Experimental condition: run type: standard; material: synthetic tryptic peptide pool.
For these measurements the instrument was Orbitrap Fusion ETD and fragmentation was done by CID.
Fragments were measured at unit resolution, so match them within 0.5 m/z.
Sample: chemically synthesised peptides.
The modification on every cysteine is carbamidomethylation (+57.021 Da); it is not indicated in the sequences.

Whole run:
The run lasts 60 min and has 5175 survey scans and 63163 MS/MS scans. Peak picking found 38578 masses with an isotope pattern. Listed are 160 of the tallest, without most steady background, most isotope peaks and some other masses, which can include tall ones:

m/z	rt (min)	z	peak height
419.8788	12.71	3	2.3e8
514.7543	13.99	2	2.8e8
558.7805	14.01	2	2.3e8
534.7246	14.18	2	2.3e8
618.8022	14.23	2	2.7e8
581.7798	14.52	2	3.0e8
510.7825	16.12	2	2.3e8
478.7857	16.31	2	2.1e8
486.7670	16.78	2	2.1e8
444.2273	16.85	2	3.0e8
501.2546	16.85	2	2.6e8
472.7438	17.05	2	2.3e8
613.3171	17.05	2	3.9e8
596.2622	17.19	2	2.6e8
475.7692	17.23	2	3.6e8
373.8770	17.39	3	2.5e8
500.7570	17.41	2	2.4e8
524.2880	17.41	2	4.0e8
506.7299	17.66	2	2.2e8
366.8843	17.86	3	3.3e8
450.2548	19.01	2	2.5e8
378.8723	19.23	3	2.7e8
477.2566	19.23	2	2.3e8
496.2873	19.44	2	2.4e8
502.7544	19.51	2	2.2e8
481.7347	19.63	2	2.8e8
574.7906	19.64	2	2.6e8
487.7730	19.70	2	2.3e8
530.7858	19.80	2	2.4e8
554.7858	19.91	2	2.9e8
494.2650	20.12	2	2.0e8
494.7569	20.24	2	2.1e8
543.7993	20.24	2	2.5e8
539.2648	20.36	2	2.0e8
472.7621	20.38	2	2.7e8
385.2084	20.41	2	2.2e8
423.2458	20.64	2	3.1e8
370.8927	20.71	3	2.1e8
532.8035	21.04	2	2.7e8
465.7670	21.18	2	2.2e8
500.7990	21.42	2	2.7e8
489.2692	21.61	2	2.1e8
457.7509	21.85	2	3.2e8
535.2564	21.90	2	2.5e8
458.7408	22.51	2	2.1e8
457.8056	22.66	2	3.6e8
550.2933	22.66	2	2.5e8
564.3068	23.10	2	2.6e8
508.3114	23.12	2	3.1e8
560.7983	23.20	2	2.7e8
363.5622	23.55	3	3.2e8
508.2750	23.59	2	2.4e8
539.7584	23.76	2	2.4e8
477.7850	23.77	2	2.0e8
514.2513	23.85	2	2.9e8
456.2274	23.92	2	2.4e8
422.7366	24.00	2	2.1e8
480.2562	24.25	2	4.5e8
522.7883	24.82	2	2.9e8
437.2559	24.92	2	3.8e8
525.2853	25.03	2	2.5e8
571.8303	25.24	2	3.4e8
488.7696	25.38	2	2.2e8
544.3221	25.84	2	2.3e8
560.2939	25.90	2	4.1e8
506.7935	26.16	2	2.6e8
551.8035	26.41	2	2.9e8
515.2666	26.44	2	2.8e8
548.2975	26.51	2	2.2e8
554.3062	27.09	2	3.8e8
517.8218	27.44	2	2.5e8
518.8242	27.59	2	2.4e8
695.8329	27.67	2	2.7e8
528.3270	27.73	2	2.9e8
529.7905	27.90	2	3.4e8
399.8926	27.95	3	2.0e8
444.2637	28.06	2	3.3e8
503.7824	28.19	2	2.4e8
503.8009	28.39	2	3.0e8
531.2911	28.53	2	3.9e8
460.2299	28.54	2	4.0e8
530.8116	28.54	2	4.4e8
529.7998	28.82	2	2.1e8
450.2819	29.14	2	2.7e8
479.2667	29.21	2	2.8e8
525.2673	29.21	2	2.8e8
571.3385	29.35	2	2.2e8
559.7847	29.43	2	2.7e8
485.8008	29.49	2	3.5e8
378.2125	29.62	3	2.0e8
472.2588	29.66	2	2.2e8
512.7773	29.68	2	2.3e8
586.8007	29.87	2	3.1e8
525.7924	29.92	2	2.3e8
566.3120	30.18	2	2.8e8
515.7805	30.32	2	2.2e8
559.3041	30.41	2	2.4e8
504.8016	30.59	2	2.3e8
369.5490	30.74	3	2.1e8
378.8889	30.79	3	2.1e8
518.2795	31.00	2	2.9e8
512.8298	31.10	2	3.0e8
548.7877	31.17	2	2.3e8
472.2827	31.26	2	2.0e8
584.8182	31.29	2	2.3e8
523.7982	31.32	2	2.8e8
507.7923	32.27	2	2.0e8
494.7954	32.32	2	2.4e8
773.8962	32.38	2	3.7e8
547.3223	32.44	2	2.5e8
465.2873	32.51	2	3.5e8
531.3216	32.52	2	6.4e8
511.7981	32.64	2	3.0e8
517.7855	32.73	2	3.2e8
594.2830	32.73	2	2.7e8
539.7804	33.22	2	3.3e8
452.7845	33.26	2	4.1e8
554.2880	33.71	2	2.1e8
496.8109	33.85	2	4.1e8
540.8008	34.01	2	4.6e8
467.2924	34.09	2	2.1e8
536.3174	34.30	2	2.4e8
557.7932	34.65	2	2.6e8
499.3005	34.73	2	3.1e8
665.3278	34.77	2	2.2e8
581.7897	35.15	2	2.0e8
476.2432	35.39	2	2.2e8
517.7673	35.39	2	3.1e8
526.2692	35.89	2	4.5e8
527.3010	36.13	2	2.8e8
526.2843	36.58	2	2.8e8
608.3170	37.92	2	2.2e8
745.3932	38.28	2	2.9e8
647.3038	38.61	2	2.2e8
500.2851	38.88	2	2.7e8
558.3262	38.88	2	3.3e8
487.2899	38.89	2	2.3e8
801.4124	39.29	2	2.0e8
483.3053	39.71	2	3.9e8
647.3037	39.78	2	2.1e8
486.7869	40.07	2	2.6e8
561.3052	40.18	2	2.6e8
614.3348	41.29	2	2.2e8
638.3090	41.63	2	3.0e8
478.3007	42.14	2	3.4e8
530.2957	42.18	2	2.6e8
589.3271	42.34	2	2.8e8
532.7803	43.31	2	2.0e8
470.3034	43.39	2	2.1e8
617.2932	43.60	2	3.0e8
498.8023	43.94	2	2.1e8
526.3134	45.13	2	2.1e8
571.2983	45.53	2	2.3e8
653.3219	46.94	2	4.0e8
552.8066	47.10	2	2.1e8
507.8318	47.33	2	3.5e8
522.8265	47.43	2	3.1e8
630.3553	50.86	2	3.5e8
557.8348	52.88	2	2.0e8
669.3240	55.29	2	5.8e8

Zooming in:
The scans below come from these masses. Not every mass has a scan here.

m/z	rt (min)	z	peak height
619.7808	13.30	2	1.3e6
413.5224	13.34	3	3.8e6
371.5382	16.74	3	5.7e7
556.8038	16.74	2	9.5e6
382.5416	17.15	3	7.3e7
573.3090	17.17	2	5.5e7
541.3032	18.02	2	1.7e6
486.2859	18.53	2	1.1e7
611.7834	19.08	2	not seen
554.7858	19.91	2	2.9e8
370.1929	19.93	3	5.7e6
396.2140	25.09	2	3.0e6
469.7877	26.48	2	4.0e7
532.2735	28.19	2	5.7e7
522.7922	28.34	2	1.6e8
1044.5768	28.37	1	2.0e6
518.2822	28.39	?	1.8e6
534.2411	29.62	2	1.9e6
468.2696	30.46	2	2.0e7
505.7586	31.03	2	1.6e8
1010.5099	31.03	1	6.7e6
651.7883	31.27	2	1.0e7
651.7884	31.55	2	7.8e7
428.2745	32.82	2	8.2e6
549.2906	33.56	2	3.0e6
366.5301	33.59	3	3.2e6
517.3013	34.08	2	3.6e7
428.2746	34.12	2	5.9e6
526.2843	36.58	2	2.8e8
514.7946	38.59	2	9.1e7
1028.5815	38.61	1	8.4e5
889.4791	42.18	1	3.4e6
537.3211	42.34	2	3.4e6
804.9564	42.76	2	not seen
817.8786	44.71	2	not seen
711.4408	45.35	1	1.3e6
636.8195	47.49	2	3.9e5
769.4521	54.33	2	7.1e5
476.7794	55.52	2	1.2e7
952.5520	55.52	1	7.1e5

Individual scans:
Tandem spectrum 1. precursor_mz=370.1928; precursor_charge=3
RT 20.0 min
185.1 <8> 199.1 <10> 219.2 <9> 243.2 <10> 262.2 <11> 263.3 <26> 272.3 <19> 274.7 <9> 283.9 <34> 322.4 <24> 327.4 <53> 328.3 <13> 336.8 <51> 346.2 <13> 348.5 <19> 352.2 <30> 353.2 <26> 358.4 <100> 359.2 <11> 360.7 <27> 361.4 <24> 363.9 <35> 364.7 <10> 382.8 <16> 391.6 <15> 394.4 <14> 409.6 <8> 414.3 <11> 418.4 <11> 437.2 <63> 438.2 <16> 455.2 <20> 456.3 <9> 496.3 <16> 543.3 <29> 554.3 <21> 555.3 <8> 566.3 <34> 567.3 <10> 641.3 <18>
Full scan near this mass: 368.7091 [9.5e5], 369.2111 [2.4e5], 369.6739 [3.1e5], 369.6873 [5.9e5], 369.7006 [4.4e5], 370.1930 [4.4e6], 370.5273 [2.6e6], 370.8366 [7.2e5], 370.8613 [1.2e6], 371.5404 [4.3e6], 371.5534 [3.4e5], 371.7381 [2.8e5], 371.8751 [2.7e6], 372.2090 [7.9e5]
Candidates:
1. KVVSEEDFR (near certain, 98%)
Fragment assignments: 437.2 y3+; 327.4 b3+; 336.8 b6++; 283.9 y4++; 566.3 y4+; 543.3 b5+; 322.4 y2+; 272.3 b5++; 348.5 y5++; 438.2 y3+ 13C; 394.4 b7++; 414.3 b4+; 567.3 y4+ 13C

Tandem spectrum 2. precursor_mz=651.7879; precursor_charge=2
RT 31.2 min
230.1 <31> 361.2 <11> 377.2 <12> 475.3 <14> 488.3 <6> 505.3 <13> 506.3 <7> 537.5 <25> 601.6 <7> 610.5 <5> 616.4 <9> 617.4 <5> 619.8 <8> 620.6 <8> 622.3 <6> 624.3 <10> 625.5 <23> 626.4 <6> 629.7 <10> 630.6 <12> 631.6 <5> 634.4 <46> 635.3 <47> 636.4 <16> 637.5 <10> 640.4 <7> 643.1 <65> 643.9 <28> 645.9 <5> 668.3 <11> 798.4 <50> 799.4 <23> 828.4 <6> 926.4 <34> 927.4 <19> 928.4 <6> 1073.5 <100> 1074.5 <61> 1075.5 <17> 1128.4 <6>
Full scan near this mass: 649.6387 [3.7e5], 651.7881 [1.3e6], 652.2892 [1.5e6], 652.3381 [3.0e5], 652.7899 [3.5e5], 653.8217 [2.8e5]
Candidates:
1. TQFQYCNWR (near certain, 99%)
Fragment assignments: 1073.5 y7+; 643.1 prec-H2O++; 1074.5 y7+ 13C; 798.4 y5+; 635.3 y4+; 926.4 y6+; 230.1 b2+; 537.5 y7++; 799.4 y5+ 13C; 927.4 y6+ 13C; 636.4 y4+ 13C; 475.3 y3+; 505.3 b4+; 377.2 b3+; 361.2 y2+; 668.3 b5+; 640.4 a5+; 601.6 y8++; 828.4 b6+; 488.3 b4-NH3+; 1128.4 b8+

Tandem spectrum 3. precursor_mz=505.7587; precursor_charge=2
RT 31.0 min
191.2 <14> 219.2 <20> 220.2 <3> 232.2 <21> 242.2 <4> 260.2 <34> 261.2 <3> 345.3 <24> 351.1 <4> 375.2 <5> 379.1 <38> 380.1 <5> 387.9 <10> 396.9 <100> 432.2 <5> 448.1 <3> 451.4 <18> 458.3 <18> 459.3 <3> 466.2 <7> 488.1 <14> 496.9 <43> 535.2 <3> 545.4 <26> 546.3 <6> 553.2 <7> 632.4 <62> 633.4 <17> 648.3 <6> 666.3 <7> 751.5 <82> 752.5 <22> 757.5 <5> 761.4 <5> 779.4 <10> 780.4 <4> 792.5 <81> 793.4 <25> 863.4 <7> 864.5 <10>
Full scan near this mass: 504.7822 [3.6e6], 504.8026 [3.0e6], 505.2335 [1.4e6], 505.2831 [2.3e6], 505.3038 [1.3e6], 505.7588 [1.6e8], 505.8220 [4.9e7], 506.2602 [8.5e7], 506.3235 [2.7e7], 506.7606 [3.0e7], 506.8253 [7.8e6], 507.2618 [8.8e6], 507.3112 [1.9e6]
Candidates:
1. FACSSILGR (near certain, 99%)
Fragment assignments: 396.9 y7++; 792.5 y7+; 632.4 y6+; 496.9 prec-H2O++; 379.1 b3+; 545.4 y5+; 793.4 y7+ 13C; 345.3 y3+; 232.2 y2+; 219.2 b2+; 458.3 y4+; 633.4 y6+ 13C; 191.2 a2+; 387.9 y7-H2O++; 779.4 b7+; 666.3 b6+; 466.2 b4+; 863.4 y8+; 553.2 b5+; 648.3 b6-H2O+; 546.3 y5+ 13C; 380.1 b3+ 13C; 432.2 y8++; 761.4 b7-H2O+; 351.1 a3+; 780.4 b7+ 13C; 459.3 y4+ 13C; 535.2 b5-H2O+; 448.1 b4-H2O+

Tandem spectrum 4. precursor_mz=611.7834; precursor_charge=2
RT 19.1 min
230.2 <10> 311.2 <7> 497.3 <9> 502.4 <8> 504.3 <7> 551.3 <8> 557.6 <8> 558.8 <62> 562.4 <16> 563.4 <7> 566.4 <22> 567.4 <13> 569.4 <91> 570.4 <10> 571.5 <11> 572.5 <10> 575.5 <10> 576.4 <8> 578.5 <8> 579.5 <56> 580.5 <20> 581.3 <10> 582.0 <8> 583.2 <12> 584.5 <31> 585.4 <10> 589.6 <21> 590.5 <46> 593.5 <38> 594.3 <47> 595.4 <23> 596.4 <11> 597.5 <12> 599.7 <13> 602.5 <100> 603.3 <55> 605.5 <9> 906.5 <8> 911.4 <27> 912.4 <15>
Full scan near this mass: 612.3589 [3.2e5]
Candidates:
1. CRAQQWMSR (toss-up, 55%)
2. PFACAQCGRR (long shot, 10%)
More than one peptide fits the precursor and some of the fragments.
Fragment assignments (top candidate): 602.5 prec-H2O++; 579.5 y4+; 580.5 y4+ 13C; 906.5 y7+

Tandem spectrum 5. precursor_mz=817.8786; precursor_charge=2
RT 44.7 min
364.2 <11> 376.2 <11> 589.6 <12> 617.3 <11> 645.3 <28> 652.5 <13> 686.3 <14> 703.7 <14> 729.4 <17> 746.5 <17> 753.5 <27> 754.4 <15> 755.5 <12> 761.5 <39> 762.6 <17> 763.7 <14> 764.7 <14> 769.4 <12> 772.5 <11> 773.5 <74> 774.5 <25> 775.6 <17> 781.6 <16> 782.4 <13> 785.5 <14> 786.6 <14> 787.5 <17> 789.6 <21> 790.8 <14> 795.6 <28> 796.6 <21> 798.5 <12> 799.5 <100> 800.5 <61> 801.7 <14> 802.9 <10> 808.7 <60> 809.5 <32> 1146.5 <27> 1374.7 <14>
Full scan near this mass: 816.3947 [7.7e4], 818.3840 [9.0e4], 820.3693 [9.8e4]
Candidates:
1. PYDISNTDYFFPR (likely, 70%)
Fragment assignments: 808.7 prec-H2O++; 1146.5 y9+; 729.4 y5+; 1374.7 y11+; 769.4 y12++; 376.2 b3+

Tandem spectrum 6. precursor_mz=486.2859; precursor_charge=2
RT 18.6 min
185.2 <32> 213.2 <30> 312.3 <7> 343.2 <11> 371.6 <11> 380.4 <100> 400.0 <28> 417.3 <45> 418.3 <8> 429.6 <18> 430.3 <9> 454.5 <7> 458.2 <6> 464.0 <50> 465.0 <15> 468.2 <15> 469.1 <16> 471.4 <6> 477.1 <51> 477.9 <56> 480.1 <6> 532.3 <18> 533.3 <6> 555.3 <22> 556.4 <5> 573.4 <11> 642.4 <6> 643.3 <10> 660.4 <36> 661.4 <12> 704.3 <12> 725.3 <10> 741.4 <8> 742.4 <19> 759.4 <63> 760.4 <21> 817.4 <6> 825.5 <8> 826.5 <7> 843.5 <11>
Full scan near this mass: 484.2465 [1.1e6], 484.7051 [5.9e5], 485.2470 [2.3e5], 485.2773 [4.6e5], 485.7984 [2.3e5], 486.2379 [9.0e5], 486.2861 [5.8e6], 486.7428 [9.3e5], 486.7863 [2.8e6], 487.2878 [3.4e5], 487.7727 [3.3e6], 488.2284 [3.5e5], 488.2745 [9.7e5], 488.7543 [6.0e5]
Candidates:
1. LVVQDRNK (near certain, 99%)
Fragment assignments: 380.4 y6++; 759.4 y6+; 477.1 prec-H2O++; 417.3 y3+; 660.4 y5+; 185.2 a2+; 213.2 b2+; 555.3 b5+; 760.4 y6+ 13C; 742.4 y6-NH3+; 532.3 y4+; 661.4 y5+ 13C; 643.3 y5-NH3+; 418.3 y3+ 13C; 741.4 y6-H2O+; 825.5 b7+; 312.3 b3+; 533.3 y4+ 13C; 642.4 y5-H2O+; 556.4 b5+ 13C

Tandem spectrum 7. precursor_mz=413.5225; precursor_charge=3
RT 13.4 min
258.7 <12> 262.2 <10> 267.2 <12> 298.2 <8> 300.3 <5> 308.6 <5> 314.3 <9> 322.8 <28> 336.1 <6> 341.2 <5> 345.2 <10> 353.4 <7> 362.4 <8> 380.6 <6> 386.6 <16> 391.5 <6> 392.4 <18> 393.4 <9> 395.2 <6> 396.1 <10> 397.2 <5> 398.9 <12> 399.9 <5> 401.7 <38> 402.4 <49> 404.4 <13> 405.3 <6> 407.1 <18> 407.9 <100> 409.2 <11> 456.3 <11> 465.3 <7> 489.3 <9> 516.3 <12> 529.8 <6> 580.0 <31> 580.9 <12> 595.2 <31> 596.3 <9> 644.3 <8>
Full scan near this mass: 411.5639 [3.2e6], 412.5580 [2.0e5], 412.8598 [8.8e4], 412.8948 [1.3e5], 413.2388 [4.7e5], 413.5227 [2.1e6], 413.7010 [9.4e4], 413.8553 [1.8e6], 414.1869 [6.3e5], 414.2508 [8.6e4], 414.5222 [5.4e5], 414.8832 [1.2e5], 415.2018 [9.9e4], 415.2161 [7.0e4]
Candidates:
1. CRAQQWM[+15.9949]SR (near certain, 98%)
Fragment assignments: 407.9 prec-H2O+++; 595.2 y4+; 322.8 b5++; 516.3 b4+; 258.7 b4++; 262.2 y2+; 596.3 y4+ 13C; 489.3 b7++; 362.4 y5++; 644.3 b5+; 298.2 y4++

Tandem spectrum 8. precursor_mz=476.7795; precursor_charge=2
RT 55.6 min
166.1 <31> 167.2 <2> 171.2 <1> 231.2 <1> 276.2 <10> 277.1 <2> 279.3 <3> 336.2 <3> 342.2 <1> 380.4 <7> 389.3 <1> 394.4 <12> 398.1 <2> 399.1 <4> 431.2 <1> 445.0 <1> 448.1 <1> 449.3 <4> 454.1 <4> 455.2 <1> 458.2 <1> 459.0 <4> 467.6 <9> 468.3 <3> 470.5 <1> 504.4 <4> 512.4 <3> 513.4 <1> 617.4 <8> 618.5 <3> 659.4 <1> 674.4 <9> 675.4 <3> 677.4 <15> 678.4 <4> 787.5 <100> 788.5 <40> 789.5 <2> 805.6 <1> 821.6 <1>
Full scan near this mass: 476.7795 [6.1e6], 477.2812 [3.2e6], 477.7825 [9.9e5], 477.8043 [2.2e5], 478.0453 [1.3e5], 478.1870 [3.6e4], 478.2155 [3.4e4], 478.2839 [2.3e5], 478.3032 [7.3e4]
Candidates:
1. FKIDLGIF (near certain, 99%)
Fragment assignments: 787.5 b7+; 788.5 b7+ 13C; 166.1 y1+; 677.4 y6+; 394.4 b7++ or y7-H2O++; 276.2 b2+; 674.4 b6+; 467.6 prec-H2O++; 617.4 b5+; 449.3 y4+; 504.4 b4+; 678.4 y6+ 13C; 675.4 b6+ 13C; 336.2 y3+; 618.5 b5+ 13C; 279.3 y2+

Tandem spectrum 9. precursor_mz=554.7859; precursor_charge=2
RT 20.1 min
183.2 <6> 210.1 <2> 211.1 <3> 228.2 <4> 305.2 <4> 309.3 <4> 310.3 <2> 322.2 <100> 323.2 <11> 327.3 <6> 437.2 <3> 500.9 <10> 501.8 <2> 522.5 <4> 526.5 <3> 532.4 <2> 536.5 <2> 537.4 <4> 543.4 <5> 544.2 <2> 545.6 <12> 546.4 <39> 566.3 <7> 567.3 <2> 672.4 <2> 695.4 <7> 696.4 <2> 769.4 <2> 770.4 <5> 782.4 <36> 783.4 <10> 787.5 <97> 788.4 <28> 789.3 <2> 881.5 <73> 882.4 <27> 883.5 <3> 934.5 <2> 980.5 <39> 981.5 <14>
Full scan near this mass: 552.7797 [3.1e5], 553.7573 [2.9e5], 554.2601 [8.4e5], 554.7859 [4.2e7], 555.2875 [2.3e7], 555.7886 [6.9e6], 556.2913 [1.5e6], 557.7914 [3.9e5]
Same neutral mass as scan 1, at another charge and at about the same time. Recurring here: scan 1's b3+, b5+, y2+, y3+ and y4+.
Candidates:
1. KVVSEEDFR (near certain, 99%)
Fragment assignments: 322.2 y2+; 787.5 b7+; 881.5 y7+; 980.5 y8+; 782.4 y6+; 788.4 b7+ 13C; 882.4 y7+ 13C; 981.5 y8+ 13C; 545.6 prec-H2O++; 783.4 y6+ 13C; 566.3 y4+; 695.4 y5+; 327.3 b3+; 543.4 b5+; 770.4 b7-NH3+; 309.3 b3-H2O+; 228.2 b2+; 305.2 y2-NH3+; 526.5 b5-NH3+; 211.1 b2-NH3+; 437.2 y3+; 696.4 y5+ 13C; 672.4 b6+; 769.4 b7-H2O+; 544.2 b5+ 13C; 934.5 b8+; 567.3 y4+ 13C

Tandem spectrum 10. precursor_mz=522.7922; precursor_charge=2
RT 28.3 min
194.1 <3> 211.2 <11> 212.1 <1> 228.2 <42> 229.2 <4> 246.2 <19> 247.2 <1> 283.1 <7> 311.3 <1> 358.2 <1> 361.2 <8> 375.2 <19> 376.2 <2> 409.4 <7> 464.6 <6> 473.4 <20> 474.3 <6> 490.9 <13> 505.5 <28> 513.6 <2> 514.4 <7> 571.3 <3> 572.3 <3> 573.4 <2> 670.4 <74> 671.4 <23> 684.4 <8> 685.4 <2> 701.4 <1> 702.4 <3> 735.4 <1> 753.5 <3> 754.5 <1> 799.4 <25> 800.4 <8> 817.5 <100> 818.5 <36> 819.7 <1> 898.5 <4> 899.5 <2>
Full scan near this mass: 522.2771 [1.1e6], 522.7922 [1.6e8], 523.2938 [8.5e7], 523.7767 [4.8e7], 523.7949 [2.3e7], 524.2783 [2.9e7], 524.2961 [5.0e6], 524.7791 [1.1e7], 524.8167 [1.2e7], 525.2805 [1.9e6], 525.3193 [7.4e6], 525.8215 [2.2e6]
Candidates:
1. VQM[+15.9949]PVLDVK (near certain, 99%)
Fragment assignments: 817.5 y7+; 670.4 y6+; 228.2 b2+; 818.5 y7+ 13C; 799.4 b7+; 671.4 y6+ 13C; 473.4 y8++; 246.2 y2+; 375.2 b3+; 211.2 b2-NH3+; 361.2 y3+; 684.4 b6+; 409.4 y7++; 898.5 b8+; 571.3 b5+; 376.2 b3+ 13C; 685.4 b6+ 13C; 899.5 b8+ 13C

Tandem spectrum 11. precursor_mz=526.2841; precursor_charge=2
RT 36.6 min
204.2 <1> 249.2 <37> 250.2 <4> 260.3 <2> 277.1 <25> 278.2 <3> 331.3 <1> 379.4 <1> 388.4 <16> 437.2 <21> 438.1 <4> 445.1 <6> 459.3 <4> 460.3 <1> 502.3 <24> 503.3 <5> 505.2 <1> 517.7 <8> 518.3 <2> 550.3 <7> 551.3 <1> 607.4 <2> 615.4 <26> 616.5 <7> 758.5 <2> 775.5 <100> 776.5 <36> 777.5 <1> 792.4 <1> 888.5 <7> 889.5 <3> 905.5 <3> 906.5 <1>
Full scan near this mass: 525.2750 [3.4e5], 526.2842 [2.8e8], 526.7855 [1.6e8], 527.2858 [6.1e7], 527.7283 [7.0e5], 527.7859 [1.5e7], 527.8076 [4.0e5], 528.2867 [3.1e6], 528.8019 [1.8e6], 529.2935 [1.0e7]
Candidates: no reliable match

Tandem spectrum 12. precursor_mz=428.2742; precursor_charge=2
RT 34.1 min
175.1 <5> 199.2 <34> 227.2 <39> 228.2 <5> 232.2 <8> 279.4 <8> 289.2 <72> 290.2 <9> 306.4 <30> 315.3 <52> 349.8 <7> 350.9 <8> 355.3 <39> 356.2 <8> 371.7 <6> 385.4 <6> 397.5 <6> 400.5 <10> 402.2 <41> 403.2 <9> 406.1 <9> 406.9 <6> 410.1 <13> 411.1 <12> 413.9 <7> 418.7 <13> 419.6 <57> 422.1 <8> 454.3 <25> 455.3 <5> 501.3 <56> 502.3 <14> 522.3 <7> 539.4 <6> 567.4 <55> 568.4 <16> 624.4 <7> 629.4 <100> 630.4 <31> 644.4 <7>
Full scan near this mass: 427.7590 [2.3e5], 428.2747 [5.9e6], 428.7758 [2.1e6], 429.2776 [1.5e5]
Candidates:
1. LLQVLGGR (near certain, 99%)
Fragment assignments: 629.4 y6+; 289.2 y3+; 419.6 prec-H2O++; 501.3 y5+; 567.4 b5+; 315.3 y6++; 402.2 y4+; 227.2 b2+; 355.3 b3+; 199.2 a2+; 630.4 y6+ 13C; 454.3 b4+; 568.4 b5+ 13C; 502.3 y5+ 13C; 403.2 y4+ 13C; 356.2 b3+ 13C; 232.2 y2+; 624.4 b6+; 371.7 y7++; 539.4 a5+; 175.1 y1+; 455.3 b4+ 13C

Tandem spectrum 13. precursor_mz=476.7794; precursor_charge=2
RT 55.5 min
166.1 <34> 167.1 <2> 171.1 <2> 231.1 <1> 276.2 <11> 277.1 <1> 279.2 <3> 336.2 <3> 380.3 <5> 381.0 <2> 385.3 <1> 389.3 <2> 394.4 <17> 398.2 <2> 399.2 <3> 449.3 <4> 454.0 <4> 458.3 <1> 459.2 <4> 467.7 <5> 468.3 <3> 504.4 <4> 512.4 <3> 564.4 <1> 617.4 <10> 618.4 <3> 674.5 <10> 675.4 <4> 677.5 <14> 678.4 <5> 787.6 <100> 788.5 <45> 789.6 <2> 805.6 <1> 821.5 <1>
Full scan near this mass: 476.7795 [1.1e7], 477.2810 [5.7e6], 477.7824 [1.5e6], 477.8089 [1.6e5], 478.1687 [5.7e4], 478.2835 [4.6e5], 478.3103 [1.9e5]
Same precursor as scan 8 and at about the same time. Recurring here: scan 8's b5+, b6+, b7+, y1+, y2+, y3+, y4+ and y6+.
Candidates:
1. FKIDLGIF (near certain, 99%)
Fragment assignments: 787.6 b7+; 788.5 b7+ 13C; 166.1 y1+; 394.4 b7++ or y7-H2O++; 677.5 y6+; 276.2 b2+; 674.5 b6+; 617.4 b5+; 678.4 y6+ 13C; 449.3 y4+; 504.4 b4+; 675.4 b6+ 13C; 336.2 y3+; 618.4 b5+ 13C; 279.2 y2+; 389.3 b3+

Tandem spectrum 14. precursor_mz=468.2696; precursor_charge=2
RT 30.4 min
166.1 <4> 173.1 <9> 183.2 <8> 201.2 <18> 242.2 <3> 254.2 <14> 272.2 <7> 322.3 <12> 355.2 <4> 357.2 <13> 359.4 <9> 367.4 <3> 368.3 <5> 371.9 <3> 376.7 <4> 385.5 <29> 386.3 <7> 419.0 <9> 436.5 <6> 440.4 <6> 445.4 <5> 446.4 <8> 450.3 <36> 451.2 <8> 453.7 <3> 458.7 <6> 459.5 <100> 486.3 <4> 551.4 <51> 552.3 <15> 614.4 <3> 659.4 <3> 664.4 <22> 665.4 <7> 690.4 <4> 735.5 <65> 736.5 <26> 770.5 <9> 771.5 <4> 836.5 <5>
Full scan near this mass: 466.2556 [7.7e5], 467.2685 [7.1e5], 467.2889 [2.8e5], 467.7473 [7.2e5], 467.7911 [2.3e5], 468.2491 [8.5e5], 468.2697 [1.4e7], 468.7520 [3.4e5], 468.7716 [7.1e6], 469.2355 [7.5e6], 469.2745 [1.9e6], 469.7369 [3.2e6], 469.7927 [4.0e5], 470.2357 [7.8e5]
Candidates:
1. VTALTQRF (near certain, 99%)
Fragment assignments: 459.5 prec-H2O++; 735.5 y6+; 551.4 y4+; 450.3 y3+; 736.5 y6+ 13C; 664.4 y5+; 201.2 b2+; 552.3 y4+ 13C; 254.2 b3-H2O+; 322.3 y2+; 359.4 y6-H2O++; 770.5 b7+; 173.1 a2+; 419.0 y7++; 451.2 y3+ 13C; 183.2 b2-H2O+; 665.4 y5+ 13C; 272.2 b3+; 836.5 y7+; 771.5 b7+ 13C; 486.3 b5+; 166.1 y1+; 367.4 b4-H2O+; 614.4 b6+

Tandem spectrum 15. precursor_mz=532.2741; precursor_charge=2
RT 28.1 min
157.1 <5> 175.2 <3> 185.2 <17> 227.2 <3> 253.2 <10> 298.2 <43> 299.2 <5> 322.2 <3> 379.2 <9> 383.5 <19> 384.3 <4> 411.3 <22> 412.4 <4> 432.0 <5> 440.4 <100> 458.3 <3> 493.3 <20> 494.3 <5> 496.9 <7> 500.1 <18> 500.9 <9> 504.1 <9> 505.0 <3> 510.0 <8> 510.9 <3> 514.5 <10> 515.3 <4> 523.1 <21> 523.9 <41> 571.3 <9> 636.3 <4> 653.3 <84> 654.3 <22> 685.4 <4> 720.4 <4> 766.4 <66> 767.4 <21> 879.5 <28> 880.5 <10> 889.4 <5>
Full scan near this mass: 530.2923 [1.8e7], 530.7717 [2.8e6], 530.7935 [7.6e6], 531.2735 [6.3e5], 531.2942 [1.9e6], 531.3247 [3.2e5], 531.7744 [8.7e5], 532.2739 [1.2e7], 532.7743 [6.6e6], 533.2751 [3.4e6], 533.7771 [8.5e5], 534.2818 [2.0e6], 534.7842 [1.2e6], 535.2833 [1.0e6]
Candidates:
1. ALLLCNGM[+15.9949]R (near certain, 99%)
Fragment assignments: 440.4 y7++; 653.3 y5+; 766.4 y6+; 298.2 b3+; 879.5 y7+; 654.3 y5+ 13C; 411.3 b4+; 523.1 prec-H2O++; 767.4 y6+ 13C; 493.3 y4+; 185.2 b2+; 880.5 y7+ 13C; 571.3 b5+; 379.2 y3+; 496.9 y8++; 494.3 y4+ 13C; 889.4 b8+; 685.4 b6+; 412.4 b4+ 13C; 636.3 y5-NH3+; 175.2 y1+; 322.2 y2+

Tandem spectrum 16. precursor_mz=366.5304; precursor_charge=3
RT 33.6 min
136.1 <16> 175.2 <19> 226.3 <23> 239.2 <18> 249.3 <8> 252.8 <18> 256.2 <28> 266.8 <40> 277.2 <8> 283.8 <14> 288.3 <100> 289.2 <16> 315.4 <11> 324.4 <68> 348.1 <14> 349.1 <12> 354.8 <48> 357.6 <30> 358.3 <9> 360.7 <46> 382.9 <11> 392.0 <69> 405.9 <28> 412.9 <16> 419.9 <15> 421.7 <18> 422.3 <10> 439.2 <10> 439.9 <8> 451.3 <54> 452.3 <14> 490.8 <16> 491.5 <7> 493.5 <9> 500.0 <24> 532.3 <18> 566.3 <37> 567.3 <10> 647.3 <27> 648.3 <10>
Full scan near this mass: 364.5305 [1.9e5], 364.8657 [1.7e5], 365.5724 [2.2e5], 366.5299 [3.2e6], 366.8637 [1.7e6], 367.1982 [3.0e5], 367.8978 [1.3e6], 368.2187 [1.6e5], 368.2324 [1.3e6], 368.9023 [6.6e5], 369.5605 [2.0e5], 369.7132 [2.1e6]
Candidates:
1. VRFEDYLR (near certain, 99%)
Fragment assignments: 288.3 y2+; 324.4 b5++; 451.3 y3+; 360.7 prec-H2O+++; 266.8 b4++; 566.3 y4+; 256.2 b2+; 405.9 b6++; 647.3 b5+; 500.0 y7++; 226.3 y3++; 175.2 y1+; 239.2 b2-NH3+; 421.7 y6++; 532.3 b4+; 136.1 Y immonium; 283.8 y4++; 348.1 y5++; 452.3 y3+ 13C; 315.4 b5-H2O++; 567.3 y4+ 13C; 648.3 b5+ 13C; 491.5 y7-NH3++

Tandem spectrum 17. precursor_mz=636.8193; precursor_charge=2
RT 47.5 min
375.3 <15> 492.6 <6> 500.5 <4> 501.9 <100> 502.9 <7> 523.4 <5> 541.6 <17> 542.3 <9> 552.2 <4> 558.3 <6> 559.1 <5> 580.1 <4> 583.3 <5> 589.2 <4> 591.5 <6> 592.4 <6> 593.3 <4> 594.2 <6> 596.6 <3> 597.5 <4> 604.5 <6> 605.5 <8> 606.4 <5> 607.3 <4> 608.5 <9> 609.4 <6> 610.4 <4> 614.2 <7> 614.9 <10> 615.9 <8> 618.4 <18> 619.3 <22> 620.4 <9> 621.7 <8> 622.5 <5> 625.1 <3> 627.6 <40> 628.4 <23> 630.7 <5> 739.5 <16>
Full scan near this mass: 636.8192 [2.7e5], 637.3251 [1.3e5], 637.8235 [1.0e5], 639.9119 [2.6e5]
Candidates: no confident match

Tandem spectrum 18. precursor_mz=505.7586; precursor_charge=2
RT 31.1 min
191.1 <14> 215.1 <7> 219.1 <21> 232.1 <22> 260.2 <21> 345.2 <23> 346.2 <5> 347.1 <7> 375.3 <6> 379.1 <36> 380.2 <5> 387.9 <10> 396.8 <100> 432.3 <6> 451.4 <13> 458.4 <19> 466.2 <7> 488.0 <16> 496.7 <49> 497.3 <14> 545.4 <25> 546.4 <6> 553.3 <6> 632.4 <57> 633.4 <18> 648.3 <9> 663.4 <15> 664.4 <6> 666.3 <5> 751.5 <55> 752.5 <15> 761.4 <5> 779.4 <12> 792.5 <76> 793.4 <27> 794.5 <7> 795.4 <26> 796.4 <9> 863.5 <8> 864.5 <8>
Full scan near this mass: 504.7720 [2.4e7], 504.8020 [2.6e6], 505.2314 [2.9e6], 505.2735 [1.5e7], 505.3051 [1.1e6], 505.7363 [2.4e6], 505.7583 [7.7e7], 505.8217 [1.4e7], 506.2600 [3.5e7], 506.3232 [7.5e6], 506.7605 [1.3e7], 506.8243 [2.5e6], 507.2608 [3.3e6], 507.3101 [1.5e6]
The same precursor as scan 3 and at about the same time. Recurring here: scan 3's y3+, y4+, y5+, y6+, y7+, y7++, y8+ and y8++.
Candidates:
1. FACSSILGR (near certain, 99%)
Fragment assignments: 396.8 y7++; 792.5 y7+; 632.4 y6+; 496.7 prec-H2O++; 379.1 b3+; 793.4 y7+ 13C; 545.4 y5+; 345.2 y3+; 232.1 y2+; 219.1 b2+; 458.4 y4+; 633.4 y6+ 13C; 191.1 a2+; 779.4 b7+; 387.9 y7-H2O++; 648.3 b6-H2O+; 863.5 y8+; 466.2 b4+; 215.1 y2-NH3+; 432.3 y8++; 546.4 y5+ 13C; 553.3 b5+; 666.3 b6+; 380.2 b3+ 13C; 761.4 b7-H2O+

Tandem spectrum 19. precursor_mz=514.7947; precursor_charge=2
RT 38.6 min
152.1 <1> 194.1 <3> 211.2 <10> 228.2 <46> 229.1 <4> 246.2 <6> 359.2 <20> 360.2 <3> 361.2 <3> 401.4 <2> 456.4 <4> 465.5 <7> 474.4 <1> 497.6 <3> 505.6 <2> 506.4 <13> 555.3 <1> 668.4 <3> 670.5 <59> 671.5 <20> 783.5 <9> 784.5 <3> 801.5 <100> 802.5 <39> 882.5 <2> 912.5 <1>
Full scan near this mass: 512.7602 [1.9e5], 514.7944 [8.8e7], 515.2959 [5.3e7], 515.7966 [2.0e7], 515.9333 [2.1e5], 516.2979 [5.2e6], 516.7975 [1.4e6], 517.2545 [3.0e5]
Compared with scan 10, the neutral mass is about 15.99 Da lighter. Shared peaks include scan 10's b2+, y2+, y3+ and y6+. Moved by the same mass: that scan's b3+ to 359.2, b6+ to 668.4, b7+ to 783.5, b8+ to 882.5, y7+ to 801.5.
Candidates:
1. VQMPVLDVK (near certain, 99%)
Fragment assignments: 801.5 y7+; 670.5 y6+; 228.2 b2+; 802.5 y7+ 13C; 671.5 y6+ 13C; 359.2 b3+; 211.2 b2-NH3+; 783.5 b7+; 465.5 y8++; 246.2 y2+; 668.4 b6+; 361.2 y3+; 360.2 b3+ 13C; 882.5 b8+; 912.5 y8-NH3+

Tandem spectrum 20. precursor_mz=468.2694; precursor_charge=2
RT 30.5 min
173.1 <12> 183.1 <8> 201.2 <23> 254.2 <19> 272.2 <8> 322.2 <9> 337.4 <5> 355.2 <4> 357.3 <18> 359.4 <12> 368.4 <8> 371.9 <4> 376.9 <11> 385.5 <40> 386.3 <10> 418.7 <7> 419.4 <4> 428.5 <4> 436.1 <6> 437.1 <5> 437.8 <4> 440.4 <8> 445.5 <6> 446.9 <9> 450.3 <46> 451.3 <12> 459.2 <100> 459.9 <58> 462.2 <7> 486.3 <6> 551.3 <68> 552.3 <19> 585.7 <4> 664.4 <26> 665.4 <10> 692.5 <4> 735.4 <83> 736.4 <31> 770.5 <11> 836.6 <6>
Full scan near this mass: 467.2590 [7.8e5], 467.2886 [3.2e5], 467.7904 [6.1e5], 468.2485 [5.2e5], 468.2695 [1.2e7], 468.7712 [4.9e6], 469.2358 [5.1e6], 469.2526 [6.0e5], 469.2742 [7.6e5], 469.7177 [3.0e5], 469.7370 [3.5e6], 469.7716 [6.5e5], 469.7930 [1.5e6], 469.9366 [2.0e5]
Same precursor as scan 14 and at about the same time. The peaks in common include scan 14's b7+, y2+, y3+, y4+, y5+, y6+, y7+ and y7++.
Candidates:
1. VTALTQRF (near certain, 99%)
Fragment assignments: 459.2 prec-H2O++; 735.4 y6+; 551.3 y4+; 450.3 y3+; 736.4 y6+ 13C; 664.4 y5+; 201.2 b2+; 254.2 b3-H2O+; 552.3 y4+ 13C; 357.3 a4+; 451.3 y3+ 13C; 359.4 y6-H2O++; 173.1 a2+; 770.5 b7+; 665.4 y5+ 13C; 322.2 y2+; 272.2 b3+; 368.4 y6++; 183.1 b2-H2O+; 418.7 y7++; 836.6 y7+; 486.3 b5+

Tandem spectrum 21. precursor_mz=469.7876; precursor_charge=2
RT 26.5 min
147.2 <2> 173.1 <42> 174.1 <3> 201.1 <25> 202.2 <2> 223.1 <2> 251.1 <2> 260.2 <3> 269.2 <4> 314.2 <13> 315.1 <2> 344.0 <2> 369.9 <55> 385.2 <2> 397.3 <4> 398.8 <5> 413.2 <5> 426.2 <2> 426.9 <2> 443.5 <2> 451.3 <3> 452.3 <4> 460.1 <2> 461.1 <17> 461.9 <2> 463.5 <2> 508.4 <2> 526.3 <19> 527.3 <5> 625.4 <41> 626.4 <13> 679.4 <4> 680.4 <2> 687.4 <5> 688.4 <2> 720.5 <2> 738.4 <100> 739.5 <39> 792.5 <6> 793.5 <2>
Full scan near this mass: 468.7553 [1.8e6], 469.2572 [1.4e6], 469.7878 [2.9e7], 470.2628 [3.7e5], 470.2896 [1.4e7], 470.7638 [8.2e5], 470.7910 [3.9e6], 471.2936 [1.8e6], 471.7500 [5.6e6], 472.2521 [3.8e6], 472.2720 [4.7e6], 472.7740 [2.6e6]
Candidates:
1. SILVEHLK (near certain, 99%)
Fragment assignments: 738.4 y6+; 369.9 y6++; 173.1 a2+; 625.4 y5+; 739.5 y6+ 13C; 201.1 b2+; 526.3 y4+; 461.1 prec-H2O++; 626.4 y5+ 13C; 314.2 b3+; 792.5 b7+; 527.3 y4+ 13C; 413.2 b4+; 397.3 y3+; 679.4 b6+; 260.2 y2+; 680.4 b6+ 13C; 793.5 b7+ 13C

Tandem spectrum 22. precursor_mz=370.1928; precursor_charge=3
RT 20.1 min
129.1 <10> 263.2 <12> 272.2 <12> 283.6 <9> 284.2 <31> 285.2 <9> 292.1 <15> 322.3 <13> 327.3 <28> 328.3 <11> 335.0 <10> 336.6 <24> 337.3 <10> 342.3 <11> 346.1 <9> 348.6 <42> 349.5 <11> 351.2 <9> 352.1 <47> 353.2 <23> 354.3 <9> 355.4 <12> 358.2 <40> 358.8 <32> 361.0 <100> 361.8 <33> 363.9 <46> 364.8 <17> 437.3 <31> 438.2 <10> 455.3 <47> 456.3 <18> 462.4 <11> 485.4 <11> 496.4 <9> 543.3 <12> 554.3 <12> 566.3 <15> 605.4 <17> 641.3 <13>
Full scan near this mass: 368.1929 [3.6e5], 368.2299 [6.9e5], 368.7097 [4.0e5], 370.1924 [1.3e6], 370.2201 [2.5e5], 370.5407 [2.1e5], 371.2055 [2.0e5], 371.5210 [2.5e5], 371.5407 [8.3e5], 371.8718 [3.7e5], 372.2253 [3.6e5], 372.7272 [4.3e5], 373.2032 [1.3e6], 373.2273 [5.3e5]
The same precursor as scan 1 and at about the same time. Shared peaks include scan 1's b5+, b5++, b6++, y2+, y3+, y4+, y4++ and y5++.
Candidates:
1. KVVSEEDFR (very likely, 95%)
Fragment assignments: 348.6 y5++; 437.3 y3+; 327.3 b3+; 336.6 b6++; 566.3 y4+; 322.3 y2+; 272.2 b5++; 543.3 b5+; 438.2 y3+ 13C; 283.6 y4++

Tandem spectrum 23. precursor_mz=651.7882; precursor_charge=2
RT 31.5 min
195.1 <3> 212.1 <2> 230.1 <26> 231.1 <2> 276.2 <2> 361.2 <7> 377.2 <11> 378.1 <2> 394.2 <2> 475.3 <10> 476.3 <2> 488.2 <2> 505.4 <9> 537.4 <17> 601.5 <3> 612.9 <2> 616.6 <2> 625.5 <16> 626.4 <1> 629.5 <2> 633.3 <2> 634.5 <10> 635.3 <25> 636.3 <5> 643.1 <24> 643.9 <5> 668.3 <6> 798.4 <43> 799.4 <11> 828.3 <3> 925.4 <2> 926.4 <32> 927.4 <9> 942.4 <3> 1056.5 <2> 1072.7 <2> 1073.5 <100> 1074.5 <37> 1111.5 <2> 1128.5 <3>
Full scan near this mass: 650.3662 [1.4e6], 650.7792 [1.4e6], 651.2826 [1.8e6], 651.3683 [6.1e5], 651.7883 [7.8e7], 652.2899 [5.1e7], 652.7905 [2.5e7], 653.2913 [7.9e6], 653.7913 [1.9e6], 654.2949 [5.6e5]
The same precursor as scan 2 and at about the same time. Shared peaks include that scan's y2+, y3+, y4+, y5+, y6+, y7+, y7++ and y8++.
Candidates:
1. TQFQYCNWR (near certain, 99%)
Fragment assignments: 1073.5 y7+; 798.4 y5+; 1074.5 y7+ 13C; 926.4 y6+; 230.1 b2+; 635.3 y4+; 643.1 prec-H2O++; 537.4 y7++; 799.4 y5+ 13C; 377.2 b3+; 475.3 y3+; 505.4 b4+; 927.4 y6+ 13C; 361.2 y2+; 668.3 b5+; 636.3 y4+ 13C; 828.3 b6+; 942.4 b7+; 601.5 y8++; 1128.5 b8+; 925.4 b7-NH3+; 1056.5 y7-NH3+; 488.2 b4-NH3+; 1111.5 b8-NH3+; 212.1 b2-H2O+; 378.1 b3+ 13C; 476.3 y3+ 13C

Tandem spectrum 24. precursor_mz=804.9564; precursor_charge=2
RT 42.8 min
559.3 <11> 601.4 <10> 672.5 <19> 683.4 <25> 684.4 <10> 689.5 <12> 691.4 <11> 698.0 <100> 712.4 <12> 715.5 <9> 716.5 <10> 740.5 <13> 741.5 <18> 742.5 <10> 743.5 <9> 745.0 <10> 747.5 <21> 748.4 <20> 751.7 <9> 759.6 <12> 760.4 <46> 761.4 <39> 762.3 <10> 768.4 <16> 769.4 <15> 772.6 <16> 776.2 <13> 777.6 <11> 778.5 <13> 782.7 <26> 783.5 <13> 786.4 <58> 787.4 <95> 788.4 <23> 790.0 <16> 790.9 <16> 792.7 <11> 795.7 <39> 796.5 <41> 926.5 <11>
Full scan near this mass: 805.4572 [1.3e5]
Candidates:
1. DVPMEQILPKPLTK (toss-up, 50%)
Fragment assignments: 698.0 y12++; 795.7 prec-H2O++; 683.4 y6+; 926.5 b8+; 684.4 y6+ 13C

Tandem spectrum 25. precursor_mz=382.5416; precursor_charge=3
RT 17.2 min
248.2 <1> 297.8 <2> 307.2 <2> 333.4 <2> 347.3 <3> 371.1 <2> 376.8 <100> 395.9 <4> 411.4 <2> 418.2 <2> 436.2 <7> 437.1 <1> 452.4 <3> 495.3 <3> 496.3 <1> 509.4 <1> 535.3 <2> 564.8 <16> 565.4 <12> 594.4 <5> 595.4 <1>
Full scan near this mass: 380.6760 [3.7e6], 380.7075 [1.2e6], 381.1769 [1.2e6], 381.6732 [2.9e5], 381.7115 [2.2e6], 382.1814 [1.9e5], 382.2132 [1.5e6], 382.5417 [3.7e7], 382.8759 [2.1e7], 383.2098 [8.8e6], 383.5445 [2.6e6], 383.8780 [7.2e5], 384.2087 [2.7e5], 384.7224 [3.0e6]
Candidates:
1. QNLRVVECK (near certain, 99%)
Fragment assignments: 376.8 prec-H2O+++; 436.2 y3+; 594.4 b5-NH3+; 395.9 y6++; 452.4 y7++; 495.3 b4-NH3+; 437.1 y3+ 13C; 595.4 b5-NH3+ 13C; 496.3 b4-NH3+ 13C

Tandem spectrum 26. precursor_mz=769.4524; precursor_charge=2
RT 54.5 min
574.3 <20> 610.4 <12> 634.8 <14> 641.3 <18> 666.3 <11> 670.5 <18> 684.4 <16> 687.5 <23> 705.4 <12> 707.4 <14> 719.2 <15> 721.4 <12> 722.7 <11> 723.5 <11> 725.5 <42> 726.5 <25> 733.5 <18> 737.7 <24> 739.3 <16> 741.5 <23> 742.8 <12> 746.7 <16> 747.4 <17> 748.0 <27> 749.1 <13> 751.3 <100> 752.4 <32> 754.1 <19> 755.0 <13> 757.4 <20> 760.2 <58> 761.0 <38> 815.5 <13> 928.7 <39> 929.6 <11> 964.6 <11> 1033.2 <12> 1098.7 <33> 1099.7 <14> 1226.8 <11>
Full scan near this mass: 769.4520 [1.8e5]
Candidates:
1. TPLQGILQLGQELK (near certain, 99%)
Fragment assignments: 760.2 prec-H2O++; 928.7 y8+; 1098.7 y10+; 687.5 y6+; 574.3 y5+; 670.5 y6-NH3+ or y12++; 719.2 y13++; 1099.7 y10+ 13C; 815.5 y7+; 610.4 b6+; 705.4 b7-H2O+; 929.6 y8+ 13C; 1226.8 y11+; 964.6 b9+

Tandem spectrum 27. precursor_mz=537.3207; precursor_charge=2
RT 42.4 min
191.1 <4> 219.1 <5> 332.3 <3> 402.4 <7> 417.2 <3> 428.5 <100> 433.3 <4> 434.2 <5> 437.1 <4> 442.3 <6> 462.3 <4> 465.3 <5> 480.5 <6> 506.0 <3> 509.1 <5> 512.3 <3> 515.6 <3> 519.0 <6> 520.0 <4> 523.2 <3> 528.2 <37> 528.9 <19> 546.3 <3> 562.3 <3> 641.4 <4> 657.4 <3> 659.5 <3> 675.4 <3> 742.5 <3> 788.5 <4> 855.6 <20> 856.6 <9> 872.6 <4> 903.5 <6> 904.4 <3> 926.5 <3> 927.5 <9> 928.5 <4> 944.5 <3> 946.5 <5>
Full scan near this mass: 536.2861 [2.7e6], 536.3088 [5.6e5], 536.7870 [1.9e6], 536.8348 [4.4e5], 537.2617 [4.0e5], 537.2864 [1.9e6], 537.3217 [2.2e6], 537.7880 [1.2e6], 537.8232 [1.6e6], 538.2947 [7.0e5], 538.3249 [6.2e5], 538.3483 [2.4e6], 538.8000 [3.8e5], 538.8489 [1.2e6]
Candidates:
1. AFPVLLTGAGK (near certain, 99%)
Fragment assignments: 428.5 y9++; 528.2 prec-H2O++; 855.6 y9+; 856.6 y9+ 13C; 927.5 b10+; 219.1 b2+; 928.5 b10+ 13C; 433.3 y5+; 191.1 a2+; 546.3 y6+; 742.5 b7+; 659.5 y7+; 332.3 y4+

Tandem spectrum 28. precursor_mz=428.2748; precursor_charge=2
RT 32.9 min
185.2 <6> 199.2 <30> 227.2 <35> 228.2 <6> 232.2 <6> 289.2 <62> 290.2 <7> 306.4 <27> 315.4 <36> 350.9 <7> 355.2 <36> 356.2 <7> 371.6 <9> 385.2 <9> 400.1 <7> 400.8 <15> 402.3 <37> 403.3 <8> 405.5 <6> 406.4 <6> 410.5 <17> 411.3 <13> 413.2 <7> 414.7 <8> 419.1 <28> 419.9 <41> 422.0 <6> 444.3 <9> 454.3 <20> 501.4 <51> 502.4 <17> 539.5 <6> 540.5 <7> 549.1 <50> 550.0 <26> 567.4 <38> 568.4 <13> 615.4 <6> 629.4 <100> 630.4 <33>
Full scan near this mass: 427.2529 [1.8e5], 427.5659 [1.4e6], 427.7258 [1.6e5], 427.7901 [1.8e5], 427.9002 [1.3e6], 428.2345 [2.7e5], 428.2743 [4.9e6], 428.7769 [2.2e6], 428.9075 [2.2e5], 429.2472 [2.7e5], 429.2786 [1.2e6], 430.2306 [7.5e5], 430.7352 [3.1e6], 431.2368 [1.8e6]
The same precursor as scan 12. Recurring here: scan 12's b4+, b5+, y2+, y3+, y4+, y5+, y6+ and y6++.
Candidates:
1. LLQVLGGR (near certain, 99%)
Fragment assignments: 629.4 y6+; 289.2 y3+; 501.4 y5+; 567.4 b5+; 402.3 y4+; 315.4 y6++; 355.2 b3+; 227.2 b2+; 630.4 y6+ 13C; 199.2 a2+; 419.1 prec-H2O++; 454.3 b4+; 502.4 y5+ 13C; 568.4 b5+ 13C; 385.2 y4-NH3+; 403.3 y4+ 13C; 356.2 b3+ 13C; 232.2 y2+; 539.5 a5+

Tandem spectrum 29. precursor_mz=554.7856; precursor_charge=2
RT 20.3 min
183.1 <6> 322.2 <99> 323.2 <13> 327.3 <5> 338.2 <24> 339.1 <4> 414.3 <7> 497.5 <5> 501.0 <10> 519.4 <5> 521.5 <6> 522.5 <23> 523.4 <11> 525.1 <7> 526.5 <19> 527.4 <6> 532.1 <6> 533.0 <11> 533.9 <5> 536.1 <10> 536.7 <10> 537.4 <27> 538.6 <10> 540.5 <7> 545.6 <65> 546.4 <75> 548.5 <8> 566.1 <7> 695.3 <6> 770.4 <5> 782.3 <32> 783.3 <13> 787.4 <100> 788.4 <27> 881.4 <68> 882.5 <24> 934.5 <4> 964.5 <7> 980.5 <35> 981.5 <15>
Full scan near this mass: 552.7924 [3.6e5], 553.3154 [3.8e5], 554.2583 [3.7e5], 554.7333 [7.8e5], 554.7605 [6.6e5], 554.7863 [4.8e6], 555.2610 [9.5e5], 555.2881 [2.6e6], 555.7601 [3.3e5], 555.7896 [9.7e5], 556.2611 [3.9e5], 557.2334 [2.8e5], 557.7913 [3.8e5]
The same neutral mass as scan 1, at another charge and at about the same time. Recurring here: that scan's b3+, b4+, y2+ and y4+.
Candidates:
1. KVVSEEDFR (near certain, 99%)
Fragment assignments: 787.4 b7+; 322.2 y2+; 881.4 y7+; 545.6 prec-H2O++; 980.5 y8+; 782.3 y6+; 788.4 b7+ 13C; 882.5 y7+ 13C; 981.5 y8+ 13C; 783.3 y6+ 13C; 566.1 y4+; 414.3 b4+; 695.3 y5+; 327.3 b3+; 770.4 b7-NH3+; 934.5 b8+

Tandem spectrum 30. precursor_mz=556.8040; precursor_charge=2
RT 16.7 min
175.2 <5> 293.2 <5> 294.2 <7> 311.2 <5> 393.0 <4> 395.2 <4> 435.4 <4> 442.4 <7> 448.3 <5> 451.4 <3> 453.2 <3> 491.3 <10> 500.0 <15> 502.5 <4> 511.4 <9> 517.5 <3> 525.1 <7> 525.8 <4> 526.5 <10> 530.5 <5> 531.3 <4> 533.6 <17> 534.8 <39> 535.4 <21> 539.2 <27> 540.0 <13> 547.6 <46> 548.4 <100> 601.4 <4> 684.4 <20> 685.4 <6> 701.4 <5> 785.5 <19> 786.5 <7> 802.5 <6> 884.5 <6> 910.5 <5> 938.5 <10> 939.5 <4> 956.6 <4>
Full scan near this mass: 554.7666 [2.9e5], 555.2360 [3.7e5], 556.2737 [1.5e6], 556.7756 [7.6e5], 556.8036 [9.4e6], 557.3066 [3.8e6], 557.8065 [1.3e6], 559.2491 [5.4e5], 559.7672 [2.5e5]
Candidates:
1. NPVTPRCIR (near certain, 98%)
Fragment assignments: 547.6 prec-H2O++; 684.4 y5-NH3+; 785.5 y6-NH3+; 500.0 y8++; 491.3 b5-H2O+; 938.5 b8+; 786.5 y6-NH3+ 13C; 294.2 b3-NH3+; 685.4 y5-NH3+ 13C; 884.5 y7-NH3+; 802.5 y6+; 701.4 y5+; 311.2 b3+; 293.2 b3-H2O+; 910.5 a8+; 448.3 y3+; 175.2 y1+; 939.5 b8+ 13C; 395.2 b4-NH3+; 451.4 y7++

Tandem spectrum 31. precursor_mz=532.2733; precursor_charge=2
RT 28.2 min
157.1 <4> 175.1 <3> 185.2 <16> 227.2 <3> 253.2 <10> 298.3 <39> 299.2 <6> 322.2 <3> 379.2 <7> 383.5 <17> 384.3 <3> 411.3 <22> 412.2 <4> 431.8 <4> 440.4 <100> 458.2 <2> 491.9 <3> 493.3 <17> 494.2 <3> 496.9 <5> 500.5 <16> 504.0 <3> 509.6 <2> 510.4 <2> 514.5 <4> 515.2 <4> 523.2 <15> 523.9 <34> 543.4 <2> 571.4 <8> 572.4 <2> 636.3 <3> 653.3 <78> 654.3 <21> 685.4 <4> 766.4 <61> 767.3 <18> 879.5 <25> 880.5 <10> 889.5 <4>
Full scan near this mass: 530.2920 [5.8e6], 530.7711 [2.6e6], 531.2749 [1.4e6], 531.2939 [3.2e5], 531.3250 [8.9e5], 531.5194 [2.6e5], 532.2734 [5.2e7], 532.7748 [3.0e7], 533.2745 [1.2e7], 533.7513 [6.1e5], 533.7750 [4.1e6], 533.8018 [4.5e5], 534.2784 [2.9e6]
The same precursor as scan 15 and at about the same time. Recurring here: scan 15's y2+, y3+, y4+, y5+, y6+, y7+, y7++ and y8++.
Candidates:
1. ALLLCNGM[+15.9949]R (near certain, 99%)
Fragment assignments: 440.4 y7++; 653.3 y5+; 766.4 y6+; 298.3 b3+; 879.5 y7+; 411.3 b4+; 654.3 y5+ 13C; 767.3 y6+ 13C; 493.3 y4+; 185.2 b2+; 523.2 prec-H2O++; 880.5 y7+ 13C; 571.4 b5+; 379.2 y3+; 496.9 y8++; 412.2 b4+ 13C; 889.5 b8+; 685.4 b6+; 494.2 y4+ 13C; 636.3 y5-NH3+; 322.2 y2+; 175.1 y1+; 543.4 a5+; 572.4 b5+ 13C

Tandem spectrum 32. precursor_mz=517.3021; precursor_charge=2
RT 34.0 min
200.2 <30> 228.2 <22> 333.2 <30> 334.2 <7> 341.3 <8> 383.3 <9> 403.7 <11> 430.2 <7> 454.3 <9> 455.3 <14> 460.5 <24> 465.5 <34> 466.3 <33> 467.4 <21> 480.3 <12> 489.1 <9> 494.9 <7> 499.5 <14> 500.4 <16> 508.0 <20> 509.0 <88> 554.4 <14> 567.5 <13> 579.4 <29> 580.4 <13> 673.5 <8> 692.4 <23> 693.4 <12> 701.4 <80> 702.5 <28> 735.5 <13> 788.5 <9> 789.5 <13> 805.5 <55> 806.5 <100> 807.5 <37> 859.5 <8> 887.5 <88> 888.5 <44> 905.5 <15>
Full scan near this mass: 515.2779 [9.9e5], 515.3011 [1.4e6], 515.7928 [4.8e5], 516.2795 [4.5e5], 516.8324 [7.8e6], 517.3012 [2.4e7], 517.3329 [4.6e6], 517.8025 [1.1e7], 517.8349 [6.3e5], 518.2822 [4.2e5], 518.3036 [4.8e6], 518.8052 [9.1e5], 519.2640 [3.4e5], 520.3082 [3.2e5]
Candidates:
1. NLARVFWK (near certain, 99%)
Fragment assignments: 806.5 y6+; 887.5 b7+; 701.4 b6+; 888.5 b7+ 13C; 807.5 y6+ 13C; 200.2 a2+; 333.2 y2+; 579.4 y4+; 702.5 b6+ 13C; 460.5 y7++; 228.2 b2+; 554.4 b5+; 455.3 b4+; 735.5 y5+; 580.4 y4+ 13C; 789.5 y6-NH3+; 480.3 y3+; 403.7 y6++; 859.5 a7+; 673.5 a6+

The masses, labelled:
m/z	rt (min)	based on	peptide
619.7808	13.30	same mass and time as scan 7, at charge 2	CRAQQWM[+15.9949]SR
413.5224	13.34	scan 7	CRAQQWM[+15.9949]SR
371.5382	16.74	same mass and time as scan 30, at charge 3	NPVTPRCIR
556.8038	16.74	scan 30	NPVTPRCIR
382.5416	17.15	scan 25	QNLRVVECK
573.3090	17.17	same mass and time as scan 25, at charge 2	QNLRVVECK
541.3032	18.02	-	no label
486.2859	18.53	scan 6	LVVQDRNK
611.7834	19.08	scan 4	CRAQQWMSR (uncertain)
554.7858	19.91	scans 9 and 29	KVVSEEDFR
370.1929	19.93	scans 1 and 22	KVVSEEDFR
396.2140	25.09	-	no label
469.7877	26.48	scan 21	SILVEHLK
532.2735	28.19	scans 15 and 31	ALLLCNGM[+15.9949]R
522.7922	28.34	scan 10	VQM[+15.9949]PVLDVK
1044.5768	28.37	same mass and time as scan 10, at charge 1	VQM[+15.9949]PVLDVK
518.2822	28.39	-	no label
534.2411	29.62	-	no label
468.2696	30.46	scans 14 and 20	VTALTQRF
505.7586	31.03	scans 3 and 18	FACSSILGR
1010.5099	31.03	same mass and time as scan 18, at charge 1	FACSSILGR
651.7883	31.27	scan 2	TQFQYCNWR
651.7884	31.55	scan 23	TQFQYCNWR
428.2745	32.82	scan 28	LLQVLGGR
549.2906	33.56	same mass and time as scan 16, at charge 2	VRFEDYLR
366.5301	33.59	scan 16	VRFEDYLR
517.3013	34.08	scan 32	NLARVFWK
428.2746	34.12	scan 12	LLQVLGGR
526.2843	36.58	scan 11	no label
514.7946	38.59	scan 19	VQMPVLDVK
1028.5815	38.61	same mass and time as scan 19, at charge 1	VQMPVLDVK
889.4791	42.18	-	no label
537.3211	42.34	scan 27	AFPVLLTGAGK
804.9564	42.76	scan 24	DVPMEQILPKPLTK (only a guess)
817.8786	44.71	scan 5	PYDISNTDYFFPR (uncertain)
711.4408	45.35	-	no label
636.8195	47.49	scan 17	no label
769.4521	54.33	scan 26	TPLQGILQLGQELK
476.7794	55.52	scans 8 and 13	FKIDLGIF
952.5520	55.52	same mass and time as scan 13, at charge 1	FKIDLGIF